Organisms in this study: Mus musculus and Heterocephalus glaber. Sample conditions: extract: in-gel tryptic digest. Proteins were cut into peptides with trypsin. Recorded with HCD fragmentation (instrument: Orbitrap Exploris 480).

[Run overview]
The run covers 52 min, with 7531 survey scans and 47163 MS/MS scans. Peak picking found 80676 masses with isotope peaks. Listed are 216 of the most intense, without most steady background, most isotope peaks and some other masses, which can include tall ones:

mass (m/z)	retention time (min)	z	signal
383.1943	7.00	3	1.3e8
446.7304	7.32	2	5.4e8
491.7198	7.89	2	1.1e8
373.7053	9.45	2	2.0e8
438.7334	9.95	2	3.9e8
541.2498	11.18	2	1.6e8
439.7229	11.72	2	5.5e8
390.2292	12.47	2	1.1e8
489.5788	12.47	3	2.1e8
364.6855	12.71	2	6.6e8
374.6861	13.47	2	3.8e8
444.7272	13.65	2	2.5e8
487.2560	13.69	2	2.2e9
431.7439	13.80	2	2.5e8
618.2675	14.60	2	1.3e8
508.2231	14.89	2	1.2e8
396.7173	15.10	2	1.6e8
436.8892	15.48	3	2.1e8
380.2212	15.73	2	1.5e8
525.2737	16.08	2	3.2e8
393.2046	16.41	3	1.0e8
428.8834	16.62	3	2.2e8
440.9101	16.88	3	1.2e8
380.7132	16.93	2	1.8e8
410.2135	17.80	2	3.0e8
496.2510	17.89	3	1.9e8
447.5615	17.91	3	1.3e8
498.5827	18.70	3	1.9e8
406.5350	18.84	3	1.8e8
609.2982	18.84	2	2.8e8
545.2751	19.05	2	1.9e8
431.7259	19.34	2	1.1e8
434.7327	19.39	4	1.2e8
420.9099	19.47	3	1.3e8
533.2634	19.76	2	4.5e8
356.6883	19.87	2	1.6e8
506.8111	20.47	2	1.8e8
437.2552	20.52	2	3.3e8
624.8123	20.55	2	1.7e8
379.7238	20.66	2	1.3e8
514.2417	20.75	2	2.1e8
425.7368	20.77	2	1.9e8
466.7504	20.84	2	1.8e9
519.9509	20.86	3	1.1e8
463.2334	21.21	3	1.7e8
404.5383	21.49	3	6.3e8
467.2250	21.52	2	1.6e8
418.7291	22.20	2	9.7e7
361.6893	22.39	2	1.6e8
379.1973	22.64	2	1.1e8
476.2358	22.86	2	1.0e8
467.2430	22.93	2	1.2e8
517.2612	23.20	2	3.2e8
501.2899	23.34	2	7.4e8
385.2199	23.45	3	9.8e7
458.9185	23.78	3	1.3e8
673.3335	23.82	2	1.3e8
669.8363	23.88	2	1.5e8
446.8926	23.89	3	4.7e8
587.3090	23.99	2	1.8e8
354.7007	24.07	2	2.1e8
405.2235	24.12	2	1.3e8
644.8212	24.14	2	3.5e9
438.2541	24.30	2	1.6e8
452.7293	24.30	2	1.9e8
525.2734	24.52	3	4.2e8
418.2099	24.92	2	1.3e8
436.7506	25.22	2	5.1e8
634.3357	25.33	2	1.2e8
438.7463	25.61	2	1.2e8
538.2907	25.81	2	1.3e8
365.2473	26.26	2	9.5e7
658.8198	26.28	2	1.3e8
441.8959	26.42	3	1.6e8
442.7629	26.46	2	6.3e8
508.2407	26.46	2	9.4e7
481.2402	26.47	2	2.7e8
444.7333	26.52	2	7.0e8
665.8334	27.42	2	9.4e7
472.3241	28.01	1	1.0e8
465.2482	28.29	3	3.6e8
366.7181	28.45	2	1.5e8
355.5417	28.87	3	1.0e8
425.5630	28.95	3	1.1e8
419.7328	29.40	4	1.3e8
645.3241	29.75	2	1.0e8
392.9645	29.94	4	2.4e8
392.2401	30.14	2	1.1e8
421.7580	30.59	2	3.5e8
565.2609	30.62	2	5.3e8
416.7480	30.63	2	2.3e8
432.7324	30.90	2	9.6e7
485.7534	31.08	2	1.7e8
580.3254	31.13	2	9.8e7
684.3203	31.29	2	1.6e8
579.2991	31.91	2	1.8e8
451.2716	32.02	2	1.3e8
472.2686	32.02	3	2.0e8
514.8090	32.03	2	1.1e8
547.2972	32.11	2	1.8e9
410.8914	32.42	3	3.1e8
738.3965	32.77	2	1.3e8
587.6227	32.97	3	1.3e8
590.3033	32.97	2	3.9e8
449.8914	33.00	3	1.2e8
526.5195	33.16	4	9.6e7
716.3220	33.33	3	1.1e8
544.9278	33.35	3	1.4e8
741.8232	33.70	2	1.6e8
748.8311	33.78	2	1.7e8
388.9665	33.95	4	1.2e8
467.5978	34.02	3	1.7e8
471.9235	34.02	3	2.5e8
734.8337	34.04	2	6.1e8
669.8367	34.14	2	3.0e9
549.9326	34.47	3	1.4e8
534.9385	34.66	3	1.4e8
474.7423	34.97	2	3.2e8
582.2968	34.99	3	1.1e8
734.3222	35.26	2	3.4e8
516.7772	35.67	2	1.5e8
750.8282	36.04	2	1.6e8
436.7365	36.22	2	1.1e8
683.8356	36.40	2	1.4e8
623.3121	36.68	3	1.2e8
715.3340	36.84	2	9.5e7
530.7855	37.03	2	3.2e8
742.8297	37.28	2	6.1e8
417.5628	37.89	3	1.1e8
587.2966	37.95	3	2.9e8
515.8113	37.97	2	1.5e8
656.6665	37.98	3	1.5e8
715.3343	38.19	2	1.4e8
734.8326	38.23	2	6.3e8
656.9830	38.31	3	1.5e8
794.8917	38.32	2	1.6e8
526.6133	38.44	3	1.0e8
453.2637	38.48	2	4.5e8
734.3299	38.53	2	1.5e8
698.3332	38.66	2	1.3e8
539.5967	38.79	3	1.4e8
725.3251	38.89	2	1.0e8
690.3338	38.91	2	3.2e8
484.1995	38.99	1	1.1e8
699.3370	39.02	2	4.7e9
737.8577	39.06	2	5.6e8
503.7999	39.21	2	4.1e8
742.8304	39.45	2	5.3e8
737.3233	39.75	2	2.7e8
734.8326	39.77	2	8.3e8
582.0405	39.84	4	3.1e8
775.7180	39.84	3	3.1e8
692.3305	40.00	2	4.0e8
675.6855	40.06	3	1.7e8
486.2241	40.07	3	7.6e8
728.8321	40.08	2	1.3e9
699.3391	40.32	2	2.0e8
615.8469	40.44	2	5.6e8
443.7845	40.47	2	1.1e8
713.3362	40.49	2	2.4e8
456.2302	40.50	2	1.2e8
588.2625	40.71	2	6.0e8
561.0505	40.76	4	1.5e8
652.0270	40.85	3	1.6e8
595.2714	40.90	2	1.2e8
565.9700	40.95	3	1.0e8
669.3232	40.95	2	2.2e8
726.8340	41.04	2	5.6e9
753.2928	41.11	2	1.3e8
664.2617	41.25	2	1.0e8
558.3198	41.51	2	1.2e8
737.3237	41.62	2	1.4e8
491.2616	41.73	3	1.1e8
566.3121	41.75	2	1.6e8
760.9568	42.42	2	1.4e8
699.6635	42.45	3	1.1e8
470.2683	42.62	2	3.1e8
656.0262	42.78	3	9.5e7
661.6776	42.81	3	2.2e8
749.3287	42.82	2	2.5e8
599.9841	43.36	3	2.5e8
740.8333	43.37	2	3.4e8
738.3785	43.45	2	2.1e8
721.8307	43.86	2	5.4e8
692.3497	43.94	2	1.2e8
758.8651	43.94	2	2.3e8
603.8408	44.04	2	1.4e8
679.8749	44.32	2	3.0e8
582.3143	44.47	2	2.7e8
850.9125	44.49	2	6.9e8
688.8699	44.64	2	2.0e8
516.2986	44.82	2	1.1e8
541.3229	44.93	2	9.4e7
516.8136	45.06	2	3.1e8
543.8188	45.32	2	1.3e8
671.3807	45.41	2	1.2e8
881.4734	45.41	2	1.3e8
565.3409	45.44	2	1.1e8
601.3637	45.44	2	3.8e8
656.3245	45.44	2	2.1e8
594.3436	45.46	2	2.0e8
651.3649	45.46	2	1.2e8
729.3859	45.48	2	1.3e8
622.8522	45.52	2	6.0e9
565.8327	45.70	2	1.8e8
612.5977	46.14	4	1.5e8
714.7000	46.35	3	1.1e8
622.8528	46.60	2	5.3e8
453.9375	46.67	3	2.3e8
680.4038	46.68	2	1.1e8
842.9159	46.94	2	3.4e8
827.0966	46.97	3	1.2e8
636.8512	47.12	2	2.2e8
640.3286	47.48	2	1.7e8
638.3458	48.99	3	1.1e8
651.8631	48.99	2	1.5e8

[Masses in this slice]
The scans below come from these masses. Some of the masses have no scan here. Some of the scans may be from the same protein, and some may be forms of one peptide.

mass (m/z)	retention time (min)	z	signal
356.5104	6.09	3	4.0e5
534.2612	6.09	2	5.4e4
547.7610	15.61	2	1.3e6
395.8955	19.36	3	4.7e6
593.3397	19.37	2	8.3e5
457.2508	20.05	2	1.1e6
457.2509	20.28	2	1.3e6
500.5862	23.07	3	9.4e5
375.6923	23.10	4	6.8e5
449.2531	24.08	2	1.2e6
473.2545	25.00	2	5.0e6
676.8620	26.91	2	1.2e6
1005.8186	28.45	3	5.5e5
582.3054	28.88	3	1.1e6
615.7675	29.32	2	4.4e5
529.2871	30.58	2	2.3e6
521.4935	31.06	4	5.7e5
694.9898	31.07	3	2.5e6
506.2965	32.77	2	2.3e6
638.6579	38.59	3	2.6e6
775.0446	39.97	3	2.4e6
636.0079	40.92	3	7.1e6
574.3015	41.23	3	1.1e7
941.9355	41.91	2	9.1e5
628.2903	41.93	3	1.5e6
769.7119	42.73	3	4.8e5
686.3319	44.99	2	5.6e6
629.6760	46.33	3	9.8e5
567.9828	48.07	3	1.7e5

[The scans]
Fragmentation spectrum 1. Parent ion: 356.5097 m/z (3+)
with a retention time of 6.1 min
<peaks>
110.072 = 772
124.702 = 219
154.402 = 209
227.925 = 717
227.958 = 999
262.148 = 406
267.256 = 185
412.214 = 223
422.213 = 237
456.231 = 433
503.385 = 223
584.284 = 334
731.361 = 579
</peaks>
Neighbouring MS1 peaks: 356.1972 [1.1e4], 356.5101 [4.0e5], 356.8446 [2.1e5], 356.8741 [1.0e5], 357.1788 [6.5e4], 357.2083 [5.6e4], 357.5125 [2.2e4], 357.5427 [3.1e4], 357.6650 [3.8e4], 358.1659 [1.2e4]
Peak labels:
imm H 110.072
y2 262.148
y4 456.231
y5 584.284
y6 731.361
Putative peptide: AQHFQGHSR
Assignment confidence: high, 99%
From: Propionyl-CoA carboxylase alpha chain, mitochondrial (Pcca, A0AAX6RGC5, Heterocephalus glaber)

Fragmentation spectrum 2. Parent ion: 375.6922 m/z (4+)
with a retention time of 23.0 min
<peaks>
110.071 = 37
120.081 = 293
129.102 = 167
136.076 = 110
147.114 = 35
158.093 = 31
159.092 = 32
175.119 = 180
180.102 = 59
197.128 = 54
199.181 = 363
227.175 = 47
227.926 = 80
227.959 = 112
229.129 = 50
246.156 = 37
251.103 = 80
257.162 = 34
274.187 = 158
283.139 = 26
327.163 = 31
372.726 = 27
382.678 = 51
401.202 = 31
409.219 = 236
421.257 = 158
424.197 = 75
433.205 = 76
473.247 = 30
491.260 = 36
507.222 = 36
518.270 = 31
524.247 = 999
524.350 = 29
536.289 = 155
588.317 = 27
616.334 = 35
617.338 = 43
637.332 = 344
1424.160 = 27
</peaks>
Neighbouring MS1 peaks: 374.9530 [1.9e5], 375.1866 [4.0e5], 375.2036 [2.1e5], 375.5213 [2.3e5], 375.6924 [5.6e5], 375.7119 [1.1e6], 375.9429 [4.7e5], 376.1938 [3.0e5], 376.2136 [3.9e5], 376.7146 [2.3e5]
Peak labels:
imm H 110.071
imm F 120.081
y1-NH3 158.093
y1 175.119
b2-CH4SO 197.128
y2-NH3 257.162
y2 274.187
b6^2+ 382.678
y3 421.257
b7-H2O^2+ 424.197
b7^2+ 433.205
y4-H2O 518.270
y4 536.289
y5-H2O 617.338
Putative peptide: LM(ox)HTHQTVDFVR
Assignment confidence: high, 99%
From: Inositol oxygenase (GW7_00579, G5B2G7, Heterocephalus glaber)

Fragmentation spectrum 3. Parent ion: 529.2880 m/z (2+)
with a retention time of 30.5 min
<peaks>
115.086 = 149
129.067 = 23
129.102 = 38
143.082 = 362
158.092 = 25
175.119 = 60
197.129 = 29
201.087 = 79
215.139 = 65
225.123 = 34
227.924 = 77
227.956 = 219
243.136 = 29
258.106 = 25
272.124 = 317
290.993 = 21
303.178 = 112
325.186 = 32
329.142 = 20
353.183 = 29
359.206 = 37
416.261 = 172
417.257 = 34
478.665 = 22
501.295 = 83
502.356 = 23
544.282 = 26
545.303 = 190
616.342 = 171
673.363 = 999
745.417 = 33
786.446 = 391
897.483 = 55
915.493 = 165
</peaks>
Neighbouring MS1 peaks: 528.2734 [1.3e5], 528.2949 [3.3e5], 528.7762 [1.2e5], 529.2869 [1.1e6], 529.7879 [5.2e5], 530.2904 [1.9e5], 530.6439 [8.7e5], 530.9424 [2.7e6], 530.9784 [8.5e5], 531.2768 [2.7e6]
Peak labels:
a2 115.086
int. GA 129.067
b2 143.082
y1-NH3 158.092
y1 175.119
int. AE 201.087
int. EL-CO 215.139
int. EL-H2O 225.123
int. EL 243.136
int. GAE 258.106
b3 272.124
y3 303.178
y4 416.261
y5 545.303
y6 616.342
y7 673.363
y8 786.446
y9-H2O 897.483
y9 915.493
Putative peptide: AAELGAELGAR
Assignment confidence: high, 99%
From: Probable imidazolonepropionase (Amdhd1, G5C0T0, Heterocephalus glaber)

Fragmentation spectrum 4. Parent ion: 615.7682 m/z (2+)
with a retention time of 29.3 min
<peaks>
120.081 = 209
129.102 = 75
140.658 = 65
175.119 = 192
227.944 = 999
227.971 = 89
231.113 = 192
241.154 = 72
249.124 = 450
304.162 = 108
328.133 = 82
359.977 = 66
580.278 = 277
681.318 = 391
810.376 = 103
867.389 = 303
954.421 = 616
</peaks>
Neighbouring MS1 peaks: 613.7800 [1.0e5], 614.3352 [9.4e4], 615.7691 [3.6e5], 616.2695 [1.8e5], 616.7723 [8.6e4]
Peak labels:
imm F 120.081
y1 175.119
a2 249.124
y2 304.162
y4 580.278
y5 681.318
y6 810.376
y7 867.389
y8 954.421
Putative peptide: EFSGETFEER
Assignment confidence: high, 99%
From: Probable imidazolonepropionase (Amdhd1, G5C0T0, Heterocephalus glaber)

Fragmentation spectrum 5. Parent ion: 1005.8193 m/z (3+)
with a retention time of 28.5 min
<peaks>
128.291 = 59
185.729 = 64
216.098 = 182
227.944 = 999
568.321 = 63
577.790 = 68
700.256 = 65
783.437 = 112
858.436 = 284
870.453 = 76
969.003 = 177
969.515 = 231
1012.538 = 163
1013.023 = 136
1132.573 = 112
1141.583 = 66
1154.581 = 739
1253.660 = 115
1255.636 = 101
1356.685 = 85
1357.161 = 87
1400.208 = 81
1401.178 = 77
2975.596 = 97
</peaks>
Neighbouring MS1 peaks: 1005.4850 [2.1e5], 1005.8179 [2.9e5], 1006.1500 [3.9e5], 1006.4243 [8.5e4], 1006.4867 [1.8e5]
Peak labels:
b2 216.098
y11^2+ 577.790
y8 858.436
y20^2+ 969.003
y21^2+ 1012.538
y11 1154.581
y12 1253.660
y25^2+ 1255.636
Putative peptide: SQSSDTEQQSPTSGGGKVVPAQPSEEGLAR picked at isotope +1
Assignment confidence: low, 60%
From: Eukaryotic translation initiation factor 4B (Eif4b, A0AAX6QFG6, Heterocephalus glaber), if the peptide is right

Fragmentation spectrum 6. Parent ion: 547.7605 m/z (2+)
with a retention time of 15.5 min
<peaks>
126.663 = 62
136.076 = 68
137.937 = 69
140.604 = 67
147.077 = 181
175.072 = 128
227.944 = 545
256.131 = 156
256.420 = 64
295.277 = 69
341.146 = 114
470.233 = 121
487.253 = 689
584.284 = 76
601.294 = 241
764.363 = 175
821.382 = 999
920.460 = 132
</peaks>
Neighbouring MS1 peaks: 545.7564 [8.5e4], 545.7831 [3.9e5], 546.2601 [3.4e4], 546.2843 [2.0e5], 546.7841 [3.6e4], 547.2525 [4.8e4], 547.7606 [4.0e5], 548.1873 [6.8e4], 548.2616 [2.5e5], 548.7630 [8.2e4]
Peak labels:
imm Y 136.076
a2 147.077
b2 175.072
b3-H2O 256.131
int. PNE 341.146
y4-NH3 470.233
y4 487.253
y5 601.294
y6 764.363
y7 821.382
y8 920.460
Putative peptide: SSVGYNPNEK
Assignment confidence: high, 99%
From: Propionyl-CoA carboxylase alpha chain, mitochondrial (Pcca, A0AAX6RGC5, Heterocephalus glaber)

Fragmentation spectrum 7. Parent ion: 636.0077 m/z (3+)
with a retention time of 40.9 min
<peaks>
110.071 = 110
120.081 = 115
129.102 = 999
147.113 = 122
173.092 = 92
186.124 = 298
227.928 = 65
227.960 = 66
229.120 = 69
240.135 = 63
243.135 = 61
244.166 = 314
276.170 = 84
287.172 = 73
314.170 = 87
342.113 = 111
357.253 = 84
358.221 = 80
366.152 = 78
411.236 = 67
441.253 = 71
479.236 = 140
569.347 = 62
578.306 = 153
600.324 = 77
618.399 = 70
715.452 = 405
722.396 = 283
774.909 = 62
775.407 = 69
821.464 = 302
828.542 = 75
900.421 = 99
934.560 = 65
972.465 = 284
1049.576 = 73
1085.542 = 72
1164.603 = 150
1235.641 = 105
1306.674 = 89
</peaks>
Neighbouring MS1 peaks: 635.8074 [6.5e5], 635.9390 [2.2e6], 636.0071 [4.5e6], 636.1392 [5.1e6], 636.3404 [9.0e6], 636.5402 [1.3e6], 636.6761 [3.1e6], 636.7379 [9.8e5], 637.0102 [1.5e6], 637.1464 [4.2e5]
Peak labels:
imm H 110.071
y1-H2O 129.102
y1 147.113
int. TA 173.092
b2 186.124
int. DI 229.120
int. LE 243.135
y2 244.166
b3 287.172
int. ALE 314.170
y3 357.253
int. NNH 366.152
y7^2+ 411.236
int. NNHL 479.236
y6 722.396
y14^2+ 774.909
y14^2+ iso1 775.407
y7 821.464
b10 972.465
y9 1049.576
b11 1085.542
y10 1164.603
y11 1235.641
y12 1306.674
Putative peptide: GKTALEAADDIVNNHLPK
Assignment confidence: high, 99%
From: Probable imidazolonepropionase (Amdhd1, G5C0T0, Heterocephalus glaber)

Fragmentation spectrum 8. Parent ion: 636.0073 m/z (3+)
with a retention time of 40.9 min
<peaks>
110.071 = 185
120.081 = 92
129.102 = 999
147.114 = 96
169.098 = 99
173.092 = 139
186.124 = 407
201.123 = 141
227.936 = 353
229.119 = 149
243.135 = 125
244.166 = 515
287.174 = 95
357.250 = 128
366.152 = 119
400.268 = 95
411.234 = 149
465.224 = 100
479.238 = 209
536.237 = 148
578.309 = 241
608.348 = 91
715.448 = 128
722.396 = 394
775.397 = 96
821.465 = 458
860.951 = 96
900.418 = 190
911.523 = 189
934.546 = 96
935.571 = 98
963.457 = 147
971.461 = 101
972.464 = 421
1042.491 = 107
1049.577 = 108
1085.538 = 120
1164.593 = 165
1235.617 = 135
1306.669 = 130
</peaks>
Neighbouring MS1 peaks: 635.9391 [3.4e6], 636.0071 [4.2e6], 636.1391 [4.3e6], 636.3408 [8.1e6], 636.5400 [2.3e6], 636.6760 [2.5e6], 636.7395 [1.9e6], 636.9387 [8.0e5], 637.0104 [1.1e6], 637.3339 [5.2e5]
The same precursor as scan 7 and at about the same time. The peaks in common include that scan's y3, y6, y7, y7^2+, y9, y10, y11 and y12.
Peak labels:
imm H 110.071
y1-H2O 129.102
y1 147.114
b2-NH3 169.098
int. TA 173.092
b2 186.124
int. DI-CO 201.123
int. DI 229.119
int. LE 243.135
y2 244.166
b3 287.174
y3 357.250
int. NNH 366.152
y7^2+ 411.234
int. VNNH 465.224
int. NNHL 479.238
y5 608.348
y6 722.396
b15^2+ 775.397
y7 821.465
y16^2+ 860.951
y8 934.546
b10 972.464
y9 1049.577
b11 1085.538
y10 1164.593
y11 1235.617
y12 1306.669
Putative peptide: GKTALEAADDIVNNHLPK
Assignment confidence: high, 99%
From: Probable imidazolonepropionase (Amdhd1, G5C0T0, Heterocephalus glaber)

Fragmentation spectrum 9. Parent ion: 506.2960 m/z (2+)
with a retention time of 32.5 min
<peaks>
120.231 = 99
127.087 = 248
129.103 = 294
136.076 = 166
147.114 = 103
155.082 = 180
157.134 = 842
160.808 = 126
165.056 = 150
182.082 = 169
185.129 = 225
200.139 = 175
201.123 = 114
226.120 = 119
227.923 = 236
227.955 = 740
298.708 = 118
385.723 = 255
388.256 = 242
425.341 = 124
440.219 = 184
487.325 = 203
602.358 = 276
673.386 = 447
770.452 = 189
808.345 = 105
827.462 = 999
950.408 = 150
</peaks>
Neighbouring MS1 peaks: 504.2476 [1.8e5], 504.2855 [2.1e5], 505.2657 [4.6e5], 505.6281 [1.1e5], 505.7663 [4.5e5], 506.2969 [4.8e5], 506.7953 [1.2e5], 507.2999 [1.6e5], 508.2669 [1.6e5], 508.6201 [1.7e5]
Peak labels:
int. GP-CO 127.087
y1-H2O 129.103
y1 147.114
int. GP 155.082
a2 157.134
b2 185.129
int. GPA 226.120
y7^2+ 385.723
y3 388.256
y4 487.325
y5 602.358
y6 673.386
y7 770.452
y8 827.462
Putative peptide: AIGPADVIQK
Assignment confidence: high, 99%
From: Probable imidazolonepropionase (Amdhd1, G5C0T0, Heterocephalus glaber)

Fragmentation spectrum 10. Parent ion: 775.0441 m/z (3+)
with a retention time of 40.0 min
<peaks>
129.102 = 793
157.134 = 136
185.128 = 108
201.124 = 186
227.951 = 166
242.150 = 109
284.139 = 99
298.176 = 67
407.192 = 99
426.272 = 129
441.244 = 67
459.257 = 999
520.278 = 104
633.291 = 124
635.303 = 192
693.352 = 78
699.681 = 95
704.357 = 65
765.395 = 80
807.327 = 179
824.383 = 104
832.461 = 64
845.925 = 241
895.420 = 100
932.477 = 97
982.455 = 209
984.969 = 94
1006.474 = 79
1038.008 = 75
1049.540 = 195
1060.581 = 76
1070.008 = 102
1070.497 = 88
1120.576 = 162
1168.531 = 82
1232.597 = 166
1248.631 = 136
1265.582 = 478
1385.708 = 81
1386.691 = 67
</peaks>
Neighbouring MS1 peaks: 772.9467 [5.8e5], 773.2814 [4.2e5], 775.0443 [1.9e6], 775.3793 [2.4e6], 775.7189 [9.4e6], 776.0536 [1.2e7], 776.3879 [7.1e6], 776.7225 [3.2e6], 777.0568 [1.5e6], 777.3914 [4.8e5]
Peak labels:
a2 157.134
b2 185.128
b3 242.150
y13^2+ 693.352
y6 765.395
b8-H2O 807.327
y20-CH4SO^2+ 1038.008
y10 1049.540
y20^2+ 1070.008
y11 1120.576
y12 1248.631
y13 1385.708
Putative peptide: LAGASYM(ox)DIHQAGGGINFTVER
Assignment confidence: fairly high, 90%
From: Probable imidazolonepropionase (Amdhd1, G5C0T0, Heterocephalus glaber)
Looks chimeric with: DIKYDPSLKPWSASYDPGSAK [z=3] - y5 459.257, b4 520.278, b5 635.303, y8 824.383, y9 895.420, b8 932.477, y10 982.455, y11 1168.531, y12 1265.582

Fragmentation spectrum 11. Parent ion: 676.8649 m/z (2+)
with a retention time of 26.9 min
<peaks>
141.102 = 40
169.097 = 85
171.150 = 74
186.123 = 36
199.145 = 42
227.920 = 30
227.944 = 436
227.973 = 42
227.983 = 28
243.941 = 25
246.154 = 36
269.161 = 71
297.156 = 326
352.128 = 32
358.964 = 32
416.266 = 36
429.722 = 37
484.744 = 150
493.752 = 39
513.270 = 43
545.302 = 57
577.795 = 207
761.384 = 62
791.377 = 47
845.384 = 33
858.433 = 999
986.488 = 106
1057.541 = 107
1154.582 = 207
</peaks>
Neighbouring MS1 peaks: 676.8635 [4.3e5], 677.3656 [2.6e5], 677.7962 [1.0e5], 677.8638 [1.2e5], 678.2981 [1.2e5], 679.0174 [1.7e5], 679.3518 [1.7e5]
Peak labels:
int. PA-CO 141.102
int. PA 169.097
a2 171.150
b2 199.145
y2 246.154
int. PAQ 297.156
y4 416.266
y8^2+ 429.722
y9-H2O^2+ 484.744
y9^2+ 493.752
y5 545.302
y11^2+ 577.795
y7 761.384
y8 858.433
y9 986.488
y10 1057.541
y11 1154.582
Putative peptide: VVPAQPSEEGLAR
Assignment confidence: high, 99%
From: Eukaryotic translation initiation factor 4B (Eif4b, A0AAX6QFG6, Heterocephalus glaber)

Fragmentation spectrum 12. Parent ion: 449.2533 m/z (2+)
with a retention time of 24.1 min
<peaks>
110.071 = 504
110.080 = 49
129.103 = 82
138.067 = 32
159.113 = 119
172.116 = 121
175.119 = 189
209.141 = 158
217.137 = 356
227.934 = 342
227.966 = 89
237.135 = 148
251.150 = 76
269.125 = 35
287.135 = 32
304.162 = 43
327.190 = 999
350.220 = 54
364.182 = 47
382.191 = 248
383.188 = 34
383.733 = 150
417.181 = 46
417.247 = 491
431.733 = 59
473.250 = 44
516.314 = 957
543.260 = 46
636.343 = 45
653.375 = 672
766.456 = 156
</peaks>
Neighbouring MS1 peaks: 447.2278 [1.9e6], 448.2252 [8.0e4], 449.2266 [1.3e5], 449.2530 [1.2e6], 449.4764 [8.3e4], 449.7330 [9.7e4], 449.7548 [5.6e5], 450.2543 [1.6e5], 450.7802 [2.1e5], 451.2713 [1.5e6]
Peak labels:
imm H 110.071
y1 175.119
int. HV-CO 209.141
a2 217.137
int. HV 237.135
int. LH 251.150
y2-NH3 287.135
y2 304.162
y5^2+ 327.190
int. LHV 350.220
b3-H2O 364.182
b3 382.191
y6^2+ 383.733
y3 417.247
y4 516.314
y5-NH3 636.343
y5 653.375
y6 766.456
Putative peptide: MLHVIER
Assignment confidence: high, 99%
From: Probable imidazolonepropionase (Amdhd1, G5C0T0, Heterocephalus glaber)

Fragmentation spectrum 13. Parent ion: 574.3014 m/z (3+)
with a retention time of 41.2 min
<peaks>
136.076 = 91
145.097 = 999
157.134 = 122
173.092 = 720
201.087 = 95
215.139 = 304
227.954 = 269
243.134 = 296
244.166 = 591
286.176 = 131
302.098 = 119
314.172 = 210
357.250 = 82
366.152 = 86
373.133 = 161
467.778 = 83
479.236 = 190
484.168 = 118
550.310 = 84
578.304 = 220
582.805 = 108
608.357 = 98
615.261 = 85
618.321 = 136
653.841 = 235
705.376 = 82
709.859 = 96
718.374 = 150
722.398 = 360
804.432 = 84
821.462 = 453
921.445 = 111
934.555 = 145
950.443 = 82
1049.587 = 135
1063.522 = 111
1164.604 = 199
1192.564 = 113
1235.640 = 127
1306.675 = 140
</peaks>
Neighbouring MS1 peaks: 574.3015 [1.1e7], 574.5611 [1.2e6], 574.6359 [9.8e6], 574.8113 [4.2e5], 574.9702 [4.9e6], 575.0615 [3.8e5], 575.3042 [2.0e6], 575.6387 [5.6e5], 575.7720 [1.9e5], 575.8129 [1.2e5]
Compared with scan 8, this peptide measures about 185.12 Da lighter. Shared peaks include that scan's y5, y6, y7, y8, y9, y10, y11 and y12.
Peak labels:
a2 145.097
b2 173.092
int. EA 201.087
int. LE-CO 215.139
int. LE 243.134
y2 244.166
b3 286.176
int. ADD 302.098
int. ALE 314.172
y3 357.250
int. NNH 366.152
y8^2+ 467.778
int. NNHL 479.236
y10^2+ 582.805
y5 608.357
y11^2+ 618.321
y12^2+ 653.841
y6-NH3 705.376
y13-NH3^2+ 709.859
y6 722.398
y7-NH3 804.432
y7 821.462
y8 934.555
y9 1049.587
y10 1164.604
y11 1235.640
y12 1306.675
Putative peptide: TALEAADDIVNNHLPK
Assignment confidence: high, 99%
From: Probable imidazolonepropionase (Amdhd1, G5C0T0, Heterocephalus glaber)

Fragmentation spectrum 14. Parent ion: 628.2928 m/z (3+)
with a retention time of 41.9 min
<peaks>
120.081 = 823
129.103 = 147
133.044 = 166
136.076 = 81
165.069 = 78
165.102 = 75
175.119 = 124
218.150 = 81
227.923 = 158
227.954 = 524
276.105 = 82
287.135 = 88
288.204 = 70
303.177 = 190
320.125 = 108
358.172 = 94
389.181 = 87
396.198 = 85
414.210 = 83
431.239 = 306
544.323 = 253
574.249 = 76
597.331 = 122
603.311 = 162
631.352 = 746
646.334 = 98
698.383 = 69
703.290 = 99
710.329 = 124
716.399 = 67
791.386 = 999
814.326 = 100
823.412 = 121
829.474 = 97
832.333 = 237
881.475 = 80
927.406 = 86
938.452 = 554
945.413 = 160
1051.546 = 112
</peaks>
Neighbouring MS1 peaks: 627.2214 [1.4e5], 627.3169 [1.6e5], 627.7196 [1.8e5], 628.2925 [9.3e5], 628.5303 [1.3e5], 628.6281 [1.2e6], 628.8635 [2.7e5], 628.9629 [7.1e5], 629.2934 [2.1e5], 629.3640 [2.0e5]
Peak labels:
imm F 120.081
imm C(cam) 133.044
y1 175.119
b3 287.135
y2 303.177
b4 358.172
y6^2+ 396.198
y3-NH3 414.210
y3 431.239
y4 544.323
b6 574.249
y5 631.352
b7 703.290
y6 791.386
b8-H2O 814.326
b8 832.333
b9-H2O 927.406
y7 938.452
b9 945.413
y8 1051.546
Putative peptide: TGQASEEELFC(cam)SLQQR
Assignment confidence: high, 99%
From: Probable imidazolonepropionase (Amdhd1, G5C0T0, Heterocephalus glaber)

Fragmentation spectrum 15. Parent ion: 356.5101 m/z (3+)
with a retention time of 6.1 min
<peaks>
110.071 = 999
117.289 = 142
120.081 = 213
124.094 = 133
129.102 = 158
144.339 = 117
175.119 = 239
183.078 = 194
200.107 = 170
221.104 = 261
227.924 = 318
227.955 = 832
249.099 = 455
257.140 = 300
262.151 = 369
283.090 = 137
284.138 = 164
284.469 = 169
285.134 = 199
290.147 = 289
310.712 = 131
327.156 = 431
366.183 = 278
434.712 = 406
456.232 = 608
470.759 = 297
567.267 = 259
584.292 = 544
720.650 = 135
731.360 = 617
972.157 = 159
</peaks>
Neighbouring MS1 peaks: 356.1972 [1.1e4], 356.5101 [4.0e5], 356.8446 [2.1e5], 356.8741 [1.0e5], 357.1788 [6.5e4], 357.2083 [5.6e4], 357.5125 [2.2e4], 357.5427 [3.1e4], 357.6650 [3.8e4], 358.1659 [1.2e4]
The same precursor as scan 1 and at about the same time. The peaks in common include scan 1's y2, y4, y5 and y6.
Peak labels:
imm H 110.071
imm F 120.081
y1 175.119
b2-NH3 183.078
y3^2+ 200.107
int. HF-CO 257.140
y2 262.151
y5-NH3^2+ 284.138
int. HF 285.134
y7^3+ 290.147
y6^2+ 366.183
y7^2+ 434.712
y4 456.232
y5-NH3 567.267
y5 584.292
y6 731.360
Putative peptide: AQHFQGHSR
Assignment confidence: high, 99%
From: Propionyl-CoA carboxylase alpha chain, mitochondrial (Pcca, A0AAX6RGC5, Heterocephalus glaber)

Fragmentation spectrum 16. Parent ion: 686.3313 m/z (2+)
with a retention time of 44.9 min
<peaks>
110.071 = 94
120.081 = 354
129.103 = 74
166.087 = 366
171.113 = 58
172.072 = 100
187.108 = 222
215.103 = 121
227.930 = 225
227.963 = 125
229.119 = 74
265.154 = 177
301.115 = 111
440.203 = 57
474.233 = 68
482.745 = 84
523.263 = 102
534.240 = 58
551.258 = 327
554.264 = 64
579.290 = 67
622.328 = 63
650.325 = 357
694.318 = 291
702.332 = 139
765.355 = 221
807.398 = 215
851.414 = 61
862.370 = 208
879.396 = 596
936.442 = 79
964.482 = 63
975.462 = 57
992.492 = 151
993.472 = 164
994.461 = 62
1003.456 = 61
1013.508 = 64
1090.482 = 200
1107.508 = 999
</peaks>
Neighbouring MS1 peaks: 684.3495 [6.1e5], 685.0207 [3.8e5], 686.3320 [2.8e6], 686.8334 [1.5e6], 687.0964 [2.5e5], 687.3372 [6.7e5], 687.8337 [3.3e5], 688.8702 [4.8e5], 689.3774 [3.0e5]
Peak labels:
imm H 110.071
imm F 120.081
y1 166.087
b2 172.072
int. VD-CO 187.108
int. VD 215.103
int. ID 229.119
y2 265.154
b3 301.115
b8^2+ 440.203
a5 523.263
b5 551.258
b10^2+ 554.264
a6 622.328
b6 650.325
b7 765.355
b8-NH3 862.370
b8 879.396
a9 964.482
b9-NH3 975.462
b9 992.492
b10-NH3 1090.482
b10 1107.508
Putative peptide: NGEIHVDNIDVF
Assignment confidence: high, 99%
From: Probable imidazolonepropionase (Amdhd1, G5C0T0, Heterocephalus glaber)

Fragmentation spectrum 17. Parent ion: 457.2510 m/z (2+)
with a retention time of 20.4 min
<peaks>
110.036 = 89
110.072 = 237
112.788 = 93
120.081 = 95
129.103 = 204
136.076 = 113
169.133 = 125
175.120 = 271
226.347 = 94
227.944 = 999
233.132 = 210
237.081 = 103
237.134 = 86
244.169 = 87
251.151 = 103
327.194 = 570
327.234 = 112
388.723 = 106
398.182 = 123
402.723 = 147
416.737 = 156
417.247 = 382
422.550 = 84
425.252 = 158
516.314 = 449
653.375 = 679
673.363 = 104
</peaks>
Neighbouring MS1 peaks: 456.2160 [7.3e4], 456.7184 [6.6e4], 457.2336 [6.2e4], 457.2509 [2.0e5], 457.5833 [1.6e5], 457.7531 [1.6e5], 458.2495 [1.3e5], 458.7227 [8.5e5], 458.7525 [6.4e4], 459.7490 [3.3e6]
Compared with scan 12, the neutral mass is about 16.00 Da heavier. Shared peaks include that scan's y1, y3, y4, y5 and y5^2+. Shifted by that mass: that scan's b3 to 398.182.
Peak labels:
imm H 110.072
y1 175.120
a2 233.132
int. HV 237.134
int. LH 251.151
y5^2+ 327.194
b3 398.182
y3 417.247
precursor-CH4SO^2+ 425.252
y4 516.314
y5 653.375
Putative peptide: M(ox)LHVIER
Assignment confidence: fairly high, 95%
From: Probable imidazolonepropionase (Amdhd1, G5C0T0, Heterocephalus glaber)

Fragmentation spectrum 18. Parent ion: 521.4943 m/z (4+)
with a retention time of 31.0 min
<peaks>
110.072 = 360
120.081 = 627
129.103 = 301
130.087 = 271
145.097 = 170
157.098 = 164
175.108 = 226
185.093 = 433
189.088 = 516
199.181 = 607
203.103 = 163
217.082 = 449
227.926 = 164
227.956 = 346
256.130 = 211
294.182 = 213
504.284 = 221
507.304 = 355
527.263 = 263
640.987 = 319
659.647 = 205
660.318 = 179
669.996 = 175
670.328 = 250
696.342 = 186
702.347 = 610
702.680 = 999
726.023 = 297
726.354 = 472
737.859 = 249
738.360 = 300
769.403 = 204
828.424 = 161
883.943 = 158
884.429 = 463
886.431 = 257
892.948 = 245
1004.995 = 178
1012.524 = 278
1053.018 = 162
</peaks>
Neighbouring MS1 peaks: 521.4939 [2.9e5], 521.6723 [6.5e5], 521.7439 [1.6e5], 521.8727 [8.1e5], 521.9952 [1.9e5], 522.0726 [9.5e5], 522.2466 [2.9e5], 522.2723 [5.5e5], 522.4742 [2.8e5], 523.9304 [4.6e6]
Peak labels:
imm H 110.072
imm F 120.081
y1-H2O 129.103
y1-NH3 130.087
a2 189.088
b2 217.082
y14^2+ 737.859
y14^2+ iso1 738.360
y8 886.431
Putative peptide: SEASSFGASHHVAYFEASAK
Assignment confidence: low, 60%
From: Ras-related protein R-Ras (Rras, G5B8P9, Heterocephalus glaber), if the peptide is right

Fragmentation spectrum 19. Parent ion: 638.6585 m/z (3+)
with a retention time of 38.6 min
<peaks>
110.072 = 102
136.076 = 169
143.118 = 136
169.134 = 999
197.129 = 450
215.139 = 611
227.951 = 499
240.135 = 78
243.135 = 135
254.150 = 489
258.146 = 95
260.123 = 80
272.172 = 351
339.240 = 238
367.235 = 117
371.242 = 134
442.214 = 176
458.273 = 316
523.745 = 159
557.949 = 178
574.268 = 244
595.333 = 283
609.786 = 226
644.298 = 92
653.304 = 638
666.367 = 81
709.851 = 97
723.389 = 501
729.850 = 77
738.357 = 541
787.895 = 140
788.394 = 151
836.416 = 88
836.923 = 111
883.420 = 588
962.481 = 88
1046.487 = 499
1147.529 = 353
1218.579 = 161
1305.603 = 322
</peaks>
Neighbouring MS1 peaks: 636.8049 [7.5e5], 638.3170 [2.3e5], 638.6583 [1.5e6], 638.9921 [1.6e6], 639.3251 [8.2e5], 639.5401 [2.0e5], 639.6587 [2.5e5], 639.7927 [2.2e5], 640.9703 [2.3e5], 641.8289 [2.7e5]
Peak labels:
imm H 110.072
imm Y 136.076
int. PV-CO 169.134
int. PV 197.129
a2 215.139
int. GIS-H2O 240.135
b2 243.135
int. PVG 254.150
int. GIS 258.146
int. SAT 260.123
y2 272.172
int. LPVG 367.235
y3 371.242
y8^2+ 442.214
y4 458.273
y9^2+ 523.745
y16^3+ 557.949
y10^2+ 574.268
y5 595.333
y11^2+ 609.786
y12-H2O^2+ 644.298
y12^2+ 653.304
y6 666.367
y13^2+ 709.851
y7 723.389
y14-NH3^2+ 729.850
y14^2+ 738.357
y15^2+ 787.895
y15^2+ iso1 788.394
y16^2+ 836.416
y16^2+ iso1 836.923
y8 883.420
y9 1046.487
y10 1147.529
y11 1218.579
y12 1305.603
Putative peptide: ELPVGISATYC(cam)GAHSVPR
Assignment confidence: high, 99%
From: Probable imidazolonepropionase (Amdhd1, G5C0T0, Heterocephalus glaber)

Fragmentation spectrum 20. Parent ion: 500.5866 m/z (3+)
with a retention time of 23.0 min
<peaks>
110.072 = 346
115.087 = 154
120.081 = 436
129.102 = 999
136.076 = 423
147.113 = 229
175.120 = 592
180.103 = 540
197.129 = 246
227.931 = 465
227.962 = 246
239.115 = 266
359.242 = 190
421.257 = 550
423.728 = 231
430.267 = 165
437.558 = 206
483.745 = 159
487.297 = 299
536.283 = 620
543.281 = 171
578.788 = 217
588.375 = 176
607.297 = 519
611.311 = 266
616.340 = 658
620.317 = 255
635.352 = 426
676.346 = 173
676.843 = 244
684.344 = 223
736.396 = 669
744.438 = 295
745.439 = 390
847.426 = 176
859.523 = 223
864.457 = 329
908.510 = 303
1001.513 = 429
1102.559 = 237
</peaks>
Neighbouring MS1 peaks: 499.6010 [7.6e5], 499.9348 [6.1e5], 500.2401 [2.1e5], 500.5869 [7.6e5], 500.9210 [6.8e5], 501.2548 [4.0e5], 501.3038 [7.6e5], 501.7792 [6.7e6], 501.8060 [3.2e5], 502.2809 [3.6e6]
Same neutral mass as scan 2, in a different charge state and at about the same time. Recurring here: that scan's y1, y3 and y4.
Peak labels:
imm H 110.072
imm F 120.081
y1 175.120
b2-CH4SO 197.129
int. HT 239.115
y3 421.257
y7-H2O^2+ 423.728
y4 536.283
y9-NH3^2+ 543.281
y10-H2O^2+ 611.311
y10^2+ 620.317
y5 635.352
y6 736.396
y7-NH3 847.426
y7 864.457
y8 1001.513
y9 1102.559
Putative peptide: LM(ox)HTHQTVDFVR
Assignment confidence: high, 99%
From: Inositol oxygenase (GW7_00579, G5B2G7, Heterocephalus glaber)
Looks chimeric with: KQDAFYKEQLAR [z=3] - y3 359.242, y4 487.297, y5 616.340, y6 744.438

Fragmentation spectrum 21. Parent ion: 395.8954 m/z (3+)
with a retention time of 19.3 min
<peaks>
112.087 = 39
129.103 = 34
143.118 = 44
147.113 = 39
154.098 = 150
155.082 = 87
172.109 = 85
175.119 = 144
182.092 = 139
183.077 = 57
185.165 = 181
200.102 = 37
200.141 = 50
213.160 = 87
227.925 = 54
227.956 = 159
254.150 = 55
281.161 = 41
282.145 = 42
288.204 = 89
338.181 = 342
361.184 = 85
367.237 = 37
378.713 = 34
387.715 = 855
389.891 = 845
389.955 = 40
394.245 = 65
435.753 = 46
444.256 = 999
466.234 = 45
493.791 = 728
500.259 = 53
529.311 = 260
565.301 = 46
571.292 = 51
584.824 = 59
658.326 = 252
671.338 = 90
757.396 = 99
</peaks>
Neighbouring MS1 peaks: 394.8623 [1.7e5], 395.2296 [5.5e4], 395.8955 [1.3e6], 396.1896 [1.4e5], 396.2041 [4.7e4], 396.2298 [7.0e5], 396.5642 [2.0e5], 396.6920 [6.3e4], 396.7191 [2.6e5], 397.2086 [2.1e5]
Peak labels:
imm R-NH3 112.087
a2 172.109
y1 175.119
b2-H2O 182.092
b2-NH3 183.077
int. VL-CO 185.165
b2 200.102
int. VL 213.160
b3-H2O 281.161
b3-NH3 282.145
y6^2+ 338.181
y3 361.184
y7-H2O^2+ 378.713
y7^2+ 387.715
precursor-H2O^3+ 389.891
b4-H2O 394.245
y8^2+ 444.256
y9^2+ 493.791
y4-NH3 500.259
y10^2+ 529.311
y5-NH3 571.292
y6-NH3 658.326
y7-NH3 757.396
Putative peptide: QAVLVSARGER
Assignment confidence: high, 99%
From: Probable imidazolonepropionase (Amdhd1, G5C0T0, Heterocephalus glaber)

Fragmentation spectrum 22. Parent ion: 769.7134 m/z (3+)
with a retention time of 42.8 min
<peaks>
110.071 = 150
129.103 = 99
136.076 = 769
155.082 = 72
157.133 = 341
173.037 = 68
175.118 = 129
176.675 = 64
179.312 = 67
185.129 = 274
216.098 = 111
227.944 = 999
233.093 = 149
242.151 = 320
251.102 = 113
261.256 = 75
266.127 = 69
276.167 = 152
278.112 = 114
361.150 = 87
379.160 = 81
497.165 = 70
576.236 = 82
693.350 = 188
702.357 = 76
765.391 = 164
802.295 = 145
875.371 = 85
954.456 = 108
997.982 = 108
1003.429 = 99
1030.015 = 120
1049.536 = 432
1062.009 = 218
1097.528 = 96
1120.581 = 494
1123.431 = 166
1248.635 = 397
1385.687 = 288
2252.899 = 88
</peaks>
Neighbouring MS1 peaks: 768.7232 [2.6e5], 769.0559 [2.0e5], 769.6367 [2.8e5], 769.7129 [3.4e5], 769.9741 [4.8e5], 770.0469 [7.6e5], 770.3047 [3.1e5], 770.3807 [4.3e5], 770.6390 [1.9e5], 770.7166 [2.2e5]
Compared with scan 10, the neutral mass is about 15.99 Da lighter. Recurring here: scan 10's b2, b3, y6, y10, y11, y12, y13 and y13^2+. Shifted by that mass, divided by the ion's charge: that scan's y20^2+ to 1062.009.
Peak labels:
imm H 110.071
imm Y 136.076
a2 157.133
y1 175.118
b2 185.129
int. GAS 216.098
int. SY-H2O 233.093
b3 242.151
int. SY 251.102
int. HQ 266.127
int. GASY 379.160
y13^2+ 693.350
y6 765.391
y17^2+ 954.456
y18^2+ 997.982
y10 1049.536
y20^2+ 1062.009
y21^2+ 1097.528
y11 1120.581
y12 1248.635
y13 1385.687
Putative peptide: LAGASYMDIHQAGGGINFTVER
Assignment confidence: high, 99%
From: Probable imidazolonepropionase (Amdhd1, G5C0T0, Heterocephalus glaber)

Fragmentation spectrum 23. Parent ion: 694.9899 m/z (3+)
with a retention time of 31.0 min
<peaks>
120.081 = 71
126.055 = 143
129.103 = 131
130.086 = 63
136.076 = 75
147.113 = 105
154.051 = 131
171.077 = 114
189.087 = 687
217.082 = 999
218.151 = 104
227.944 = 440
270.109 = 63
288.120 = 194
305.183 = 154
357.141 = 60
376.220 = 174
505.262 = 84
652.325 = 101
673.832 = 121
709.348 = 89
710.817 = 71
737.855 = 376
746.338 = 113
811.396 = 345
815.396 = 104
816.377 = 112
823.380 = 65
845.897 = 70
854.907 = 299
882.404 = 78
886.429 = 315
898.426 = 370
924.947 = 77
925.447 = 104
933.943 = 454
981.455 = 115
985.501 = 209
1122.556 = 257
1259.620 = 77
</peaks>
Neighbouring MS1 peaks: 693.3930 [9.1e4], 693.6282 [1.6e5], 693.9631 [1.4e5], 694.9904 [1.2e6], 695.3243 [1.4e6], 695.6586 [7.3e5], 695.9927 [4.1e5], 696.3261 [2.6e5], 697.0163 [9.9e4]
Peak labels:
imm F 120.081
y1-H2O 129.103
y1-NH3 130.086
imm Y 136.076
y1 147.113
a2 189.087
b2 217.082
y2 218.151
b3-H2O 270.109
b3 288.120
y3 305.183
b4-H2O 357.141
y4 376.220
y5 505.262
y6 652.325
y12^2+ 673.832
y13^2+ 709.348
y14^2+ 737.855
y15^2+ 811.396
y7 815.396
y16-H2O^2+ 845.897
y16^2+ 854.907
y8 886.429
y17^2+ 898.426
y18-H2O^2+ 924.947
y18-H2O^2+ iso1 925.447
y18^2+ 933.943
y9 985.501
y10 1122.556
y11 1259.620
Putative peptide: SEASSFGASHHVAYFEASAK
Assignment confidence: high, 99%
From: Ras-related protein R-Ras (Rras, G5B8P9, Heterocephalus glaber)

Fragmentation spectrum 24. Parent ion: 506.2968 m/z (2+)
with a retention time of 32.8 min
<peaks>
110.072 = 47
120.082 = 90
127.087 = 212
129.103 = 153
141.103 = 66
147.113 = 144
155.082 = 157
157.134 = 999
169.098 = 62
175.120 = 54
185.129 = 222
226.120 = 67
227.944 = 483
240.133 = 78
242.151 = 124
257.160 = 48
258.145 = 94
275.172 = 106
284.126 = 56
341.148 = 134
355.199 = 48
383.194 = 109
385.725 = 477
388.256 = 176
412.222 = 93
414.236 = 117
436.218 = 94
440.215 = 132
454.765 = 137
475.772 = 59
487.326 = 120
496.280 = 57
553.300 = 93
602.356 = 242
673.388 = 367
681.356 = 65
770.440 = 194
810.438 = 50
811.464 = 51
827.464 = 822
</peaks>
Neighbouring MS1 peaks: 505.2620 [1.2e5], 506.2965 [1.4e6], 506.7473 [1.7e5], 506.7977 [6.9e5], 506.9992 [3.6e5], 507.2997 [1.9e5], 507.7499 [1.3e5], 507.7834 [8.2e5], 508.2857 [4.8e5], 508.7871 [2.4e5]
The same precursor as scan 9 and at about the same time. The peaks in common include that scan's y1, y3, y4, y5, y6, y7, y7^2+ and y8.
Peak labels:
int. GP-CO 127.087
y1-H2O 129.103
int. PA-CO 141.103
y1 147.113
int. GP 155.082
a2 157.134
int. PA 169.098
b2 185.129
int. GPA 226.120
b3 242.151
y2-H2O 257.160
y2-NH3 258.145
y2 275.172
int. PAD 284.126
int. GPAD 341.148
int. PADV 383.194
y7^2+ 385.725
y3 388.256
y8^2+ 414.236
y4 487.326
int. PADVI 496.280
y5 602.356
y6 673.388
y7 770.440
y8-NH3 810.438
y8 827.464
Putative peptide: AIGPADVIQK
Assignment confidence: high, 99%
From: Probable imidazolonepropionase (Amdhd1, G5C0T0, Heterocephalus glaber)

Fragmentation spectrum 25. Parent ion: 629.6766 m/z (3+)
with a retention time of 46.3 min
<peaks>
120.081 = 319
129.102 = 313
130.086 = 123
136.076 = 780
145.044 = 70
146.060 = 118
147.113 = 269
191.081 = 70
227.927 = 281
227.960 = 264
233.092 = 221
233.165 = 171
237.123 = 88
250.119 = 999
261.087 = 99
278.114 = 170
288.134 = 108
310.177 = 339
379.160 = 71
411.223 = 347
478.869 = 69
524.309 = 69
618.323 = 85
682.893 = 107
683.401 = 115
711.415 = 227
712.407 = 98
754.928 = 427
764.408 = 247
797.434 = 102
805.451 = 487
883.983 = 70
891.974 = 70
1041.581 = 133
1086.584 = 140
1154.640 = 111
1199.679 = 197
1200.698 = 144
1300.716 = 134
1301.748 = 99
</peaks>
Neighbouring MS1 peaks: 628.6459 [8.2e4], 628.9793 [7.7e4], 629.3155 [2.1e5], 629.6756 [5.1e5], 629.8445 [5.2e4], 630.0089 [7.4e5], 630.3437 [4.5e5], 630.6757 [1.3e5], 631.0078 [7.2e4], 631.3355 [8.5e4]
Peak labels:
imm F 120.081
y1-H2O 129.102
y1-NH3 130.086
imm Y 136.076
y1 147.113
a2 250.119
b2-NH3 261.087
b2 278.114
y2 310.177
b3 379.160
y3 411.223
y4 524.309
y11^2+ 682.893
y11^2+ iso1 683.401
y12^2+ 711.415
y13^2+ 754.928
y14^2+ 805.451
y8 1041.581
Putative peptide: NYTSGPLLDRVFITYK
Assignment confidence: fairly high, 90%
From: Inositol oxygenase (GW7_00579, G5B2G7, Heterocephalus glaber)

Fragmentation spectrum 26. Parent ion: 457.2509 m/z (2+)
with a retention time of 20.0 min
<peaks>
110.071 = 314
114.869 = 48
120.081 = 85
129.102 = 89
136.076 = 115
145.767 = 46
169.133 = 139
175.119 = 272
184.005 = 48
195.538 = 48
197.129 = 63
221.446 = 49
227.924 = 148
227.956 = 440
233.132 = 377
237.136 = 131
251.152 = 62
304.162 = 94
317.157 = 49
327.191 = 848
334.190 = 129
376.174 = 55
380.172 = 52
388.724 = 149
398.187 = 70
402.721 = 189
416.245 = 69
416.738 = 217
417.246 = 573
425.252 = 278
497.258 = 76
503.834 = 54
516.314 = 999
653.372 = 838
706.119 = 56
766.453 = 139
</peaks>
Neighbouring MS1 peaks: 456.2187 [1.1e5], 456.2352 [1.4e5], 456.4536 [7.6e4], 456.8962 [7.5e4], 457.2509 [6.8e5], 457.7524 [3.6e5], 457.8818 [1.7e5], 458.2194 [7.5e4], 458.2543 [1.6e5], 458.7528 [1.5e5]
Same precursor as scan 17 and at about the same time. Shared peaks include scan 17's b3, y1, y3, y4, y5 and y5^2+.
Peak labels:
imm H 110.071
y1 175.119
b2-CH4SO 197.129
a2 233.132
int. HV 237.136
int. LH 251.152
y2 304.162
y5^2+ 327.191
b3-CH4SO 334.190
b3-H2O 380.172
b3 398.187
y3 417.246
precursor-CH4SO^2+ 425.252
b4 497.258
y4 516.314
y5 653.372
y6 766.453
Putative peptide: M(ox)LHVIER
Assignment confidence: high, 99%
From: Probable imidazolonepropionase (Amdhd1, G5C0T0, Heterocephalus glaber)

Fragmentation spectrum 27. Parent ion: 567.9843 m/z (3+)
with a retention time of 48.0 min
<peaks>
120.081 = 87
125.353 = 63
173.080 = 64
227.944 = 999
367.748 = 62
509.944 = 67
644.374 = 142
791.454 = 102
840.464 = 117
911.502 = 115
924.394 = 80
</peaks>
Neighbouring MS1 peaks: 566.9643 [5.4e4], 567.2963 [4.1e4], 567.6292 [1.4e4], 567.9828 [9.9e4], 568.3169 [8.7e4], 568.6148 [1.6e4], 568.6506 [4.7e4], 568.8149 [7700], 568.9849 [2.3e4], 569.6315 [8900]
Peak labels:
imm F 120.081
y5 644.374
y6 791.454
b7 840.464
b8 911.502
Putative peptide: LRLNVDEAFEQLVR
Assignment confidence: low, 60%
From: Ras-related protein R-Ras (Rras, G5B8P9, Heterocephalus glaber), if the peptide is right

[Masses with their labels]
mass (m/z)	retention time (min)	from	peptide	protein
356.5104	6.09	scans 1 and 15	AQHFQGHSR	Pcca
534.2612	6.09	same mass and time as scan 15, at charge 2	AQHFQGHSR	Pcca
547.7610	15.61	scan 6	SSVGYNPNEK	Pcca
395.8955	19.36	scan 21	QAVLVSARGER	Amdhd1
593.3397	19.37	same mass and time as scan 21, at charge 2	QAVLVSARGER	Amdhd1
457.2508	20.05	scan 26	M(ox)LHVIER	Amdhd1
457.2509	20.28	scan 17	M(ox)LHVIER	Amdhd1
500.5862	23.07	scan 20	LM(ox)HTHQTVDFVR	Inositol oxygenase (G5B2G7)
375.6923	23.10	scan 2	LM(ox)HTHQTVDFVR	Inositol oxygenase (G5B2G7)
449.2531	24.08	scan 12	MLHVIER	Amdhd1
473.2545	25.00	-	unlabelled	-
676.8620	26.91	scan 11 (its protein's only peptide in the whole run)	VVPAQPSEEGLAR	Eif4b (rests on one peptide)
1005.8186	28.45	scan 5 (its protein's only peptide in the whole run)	SQSSDTEQQSPTSGGGKVVPAQPSEEGLAR picked at isotope +1 (uncertain)	Eif4b, if the peptide is right (rests on one peptide)
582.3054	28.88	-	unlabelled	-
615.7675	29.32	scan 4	EFSGETFEER	Amdhd1
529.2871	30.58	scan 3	AAELGAELGAR	Amdhd1
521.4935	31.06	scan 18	SEASSFGASHHVAYFEASAK (uncertain)	Rras, if the peptide is right
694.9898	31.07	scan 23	SEASSFGASHHVAYFEASAK	Rras
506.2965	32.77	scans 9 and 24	AIGPADVIQK	Amdhd1
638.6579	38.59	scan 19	ELPVGISATYC(cam)GAHSVPR	Amdhd1
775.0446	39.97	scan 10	LAGASYM(ox)DIHQAGGGINFTVER	Amdhd1
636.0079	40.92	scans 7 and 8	GKTALEAADDIVNNHLPK	Amdhd1
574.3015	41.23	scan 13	TALEAADDIVNNHLPK	Amdhd1
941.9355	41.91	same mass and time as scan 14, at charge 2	TGQASEEELFC(cam)SLQQR	Amdhd1
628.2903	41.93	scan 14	TGQASEEELFC(cam)SLQQR	Amdhd1
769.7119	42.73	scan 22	LAGASYMDIHQAGGGINFTVER	Amdhd1
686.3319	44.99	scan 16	NGEIHVDNIDVF	Amdhd1
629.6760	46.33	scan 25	NYTSGPLLDRVFITYK	Inositol oxygenase (G5B2G7)
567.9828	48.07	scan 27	LRLNVDEAFEQLVR (uncertain)	Rras, if the peptide is right

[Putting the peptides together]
- Scans 1, 6 and 15: 2 peptides of Propionyl-CoA carboxylase alpha chain, mitochondrial (Pcca, A0AAX6RGC5, Heterocephalus glaber). These scans cover residues 52-61 and 569-577 of its 757 residues.
- Scans 2, 20 and 25: 2 peptides of Inositol oxygenase (GW7_00579, G5B2G7, Heterocephalus glaber). These scans cover residues 16-43 of its 271 residues.
- Scans 3, 4, 7, 8, 9, 10, 12, 13, 14, 16, 17, 19, 21, 22, 24 and 26: 11 peptides of Probable imidazolonepropionase (Amdhd1, G5C0T0, Heterocephalus glaber). These scans cover residues 14-24, 52-71, 104-141, 169-175, 179-214, 221-232 and 269-279 of its 426 residues.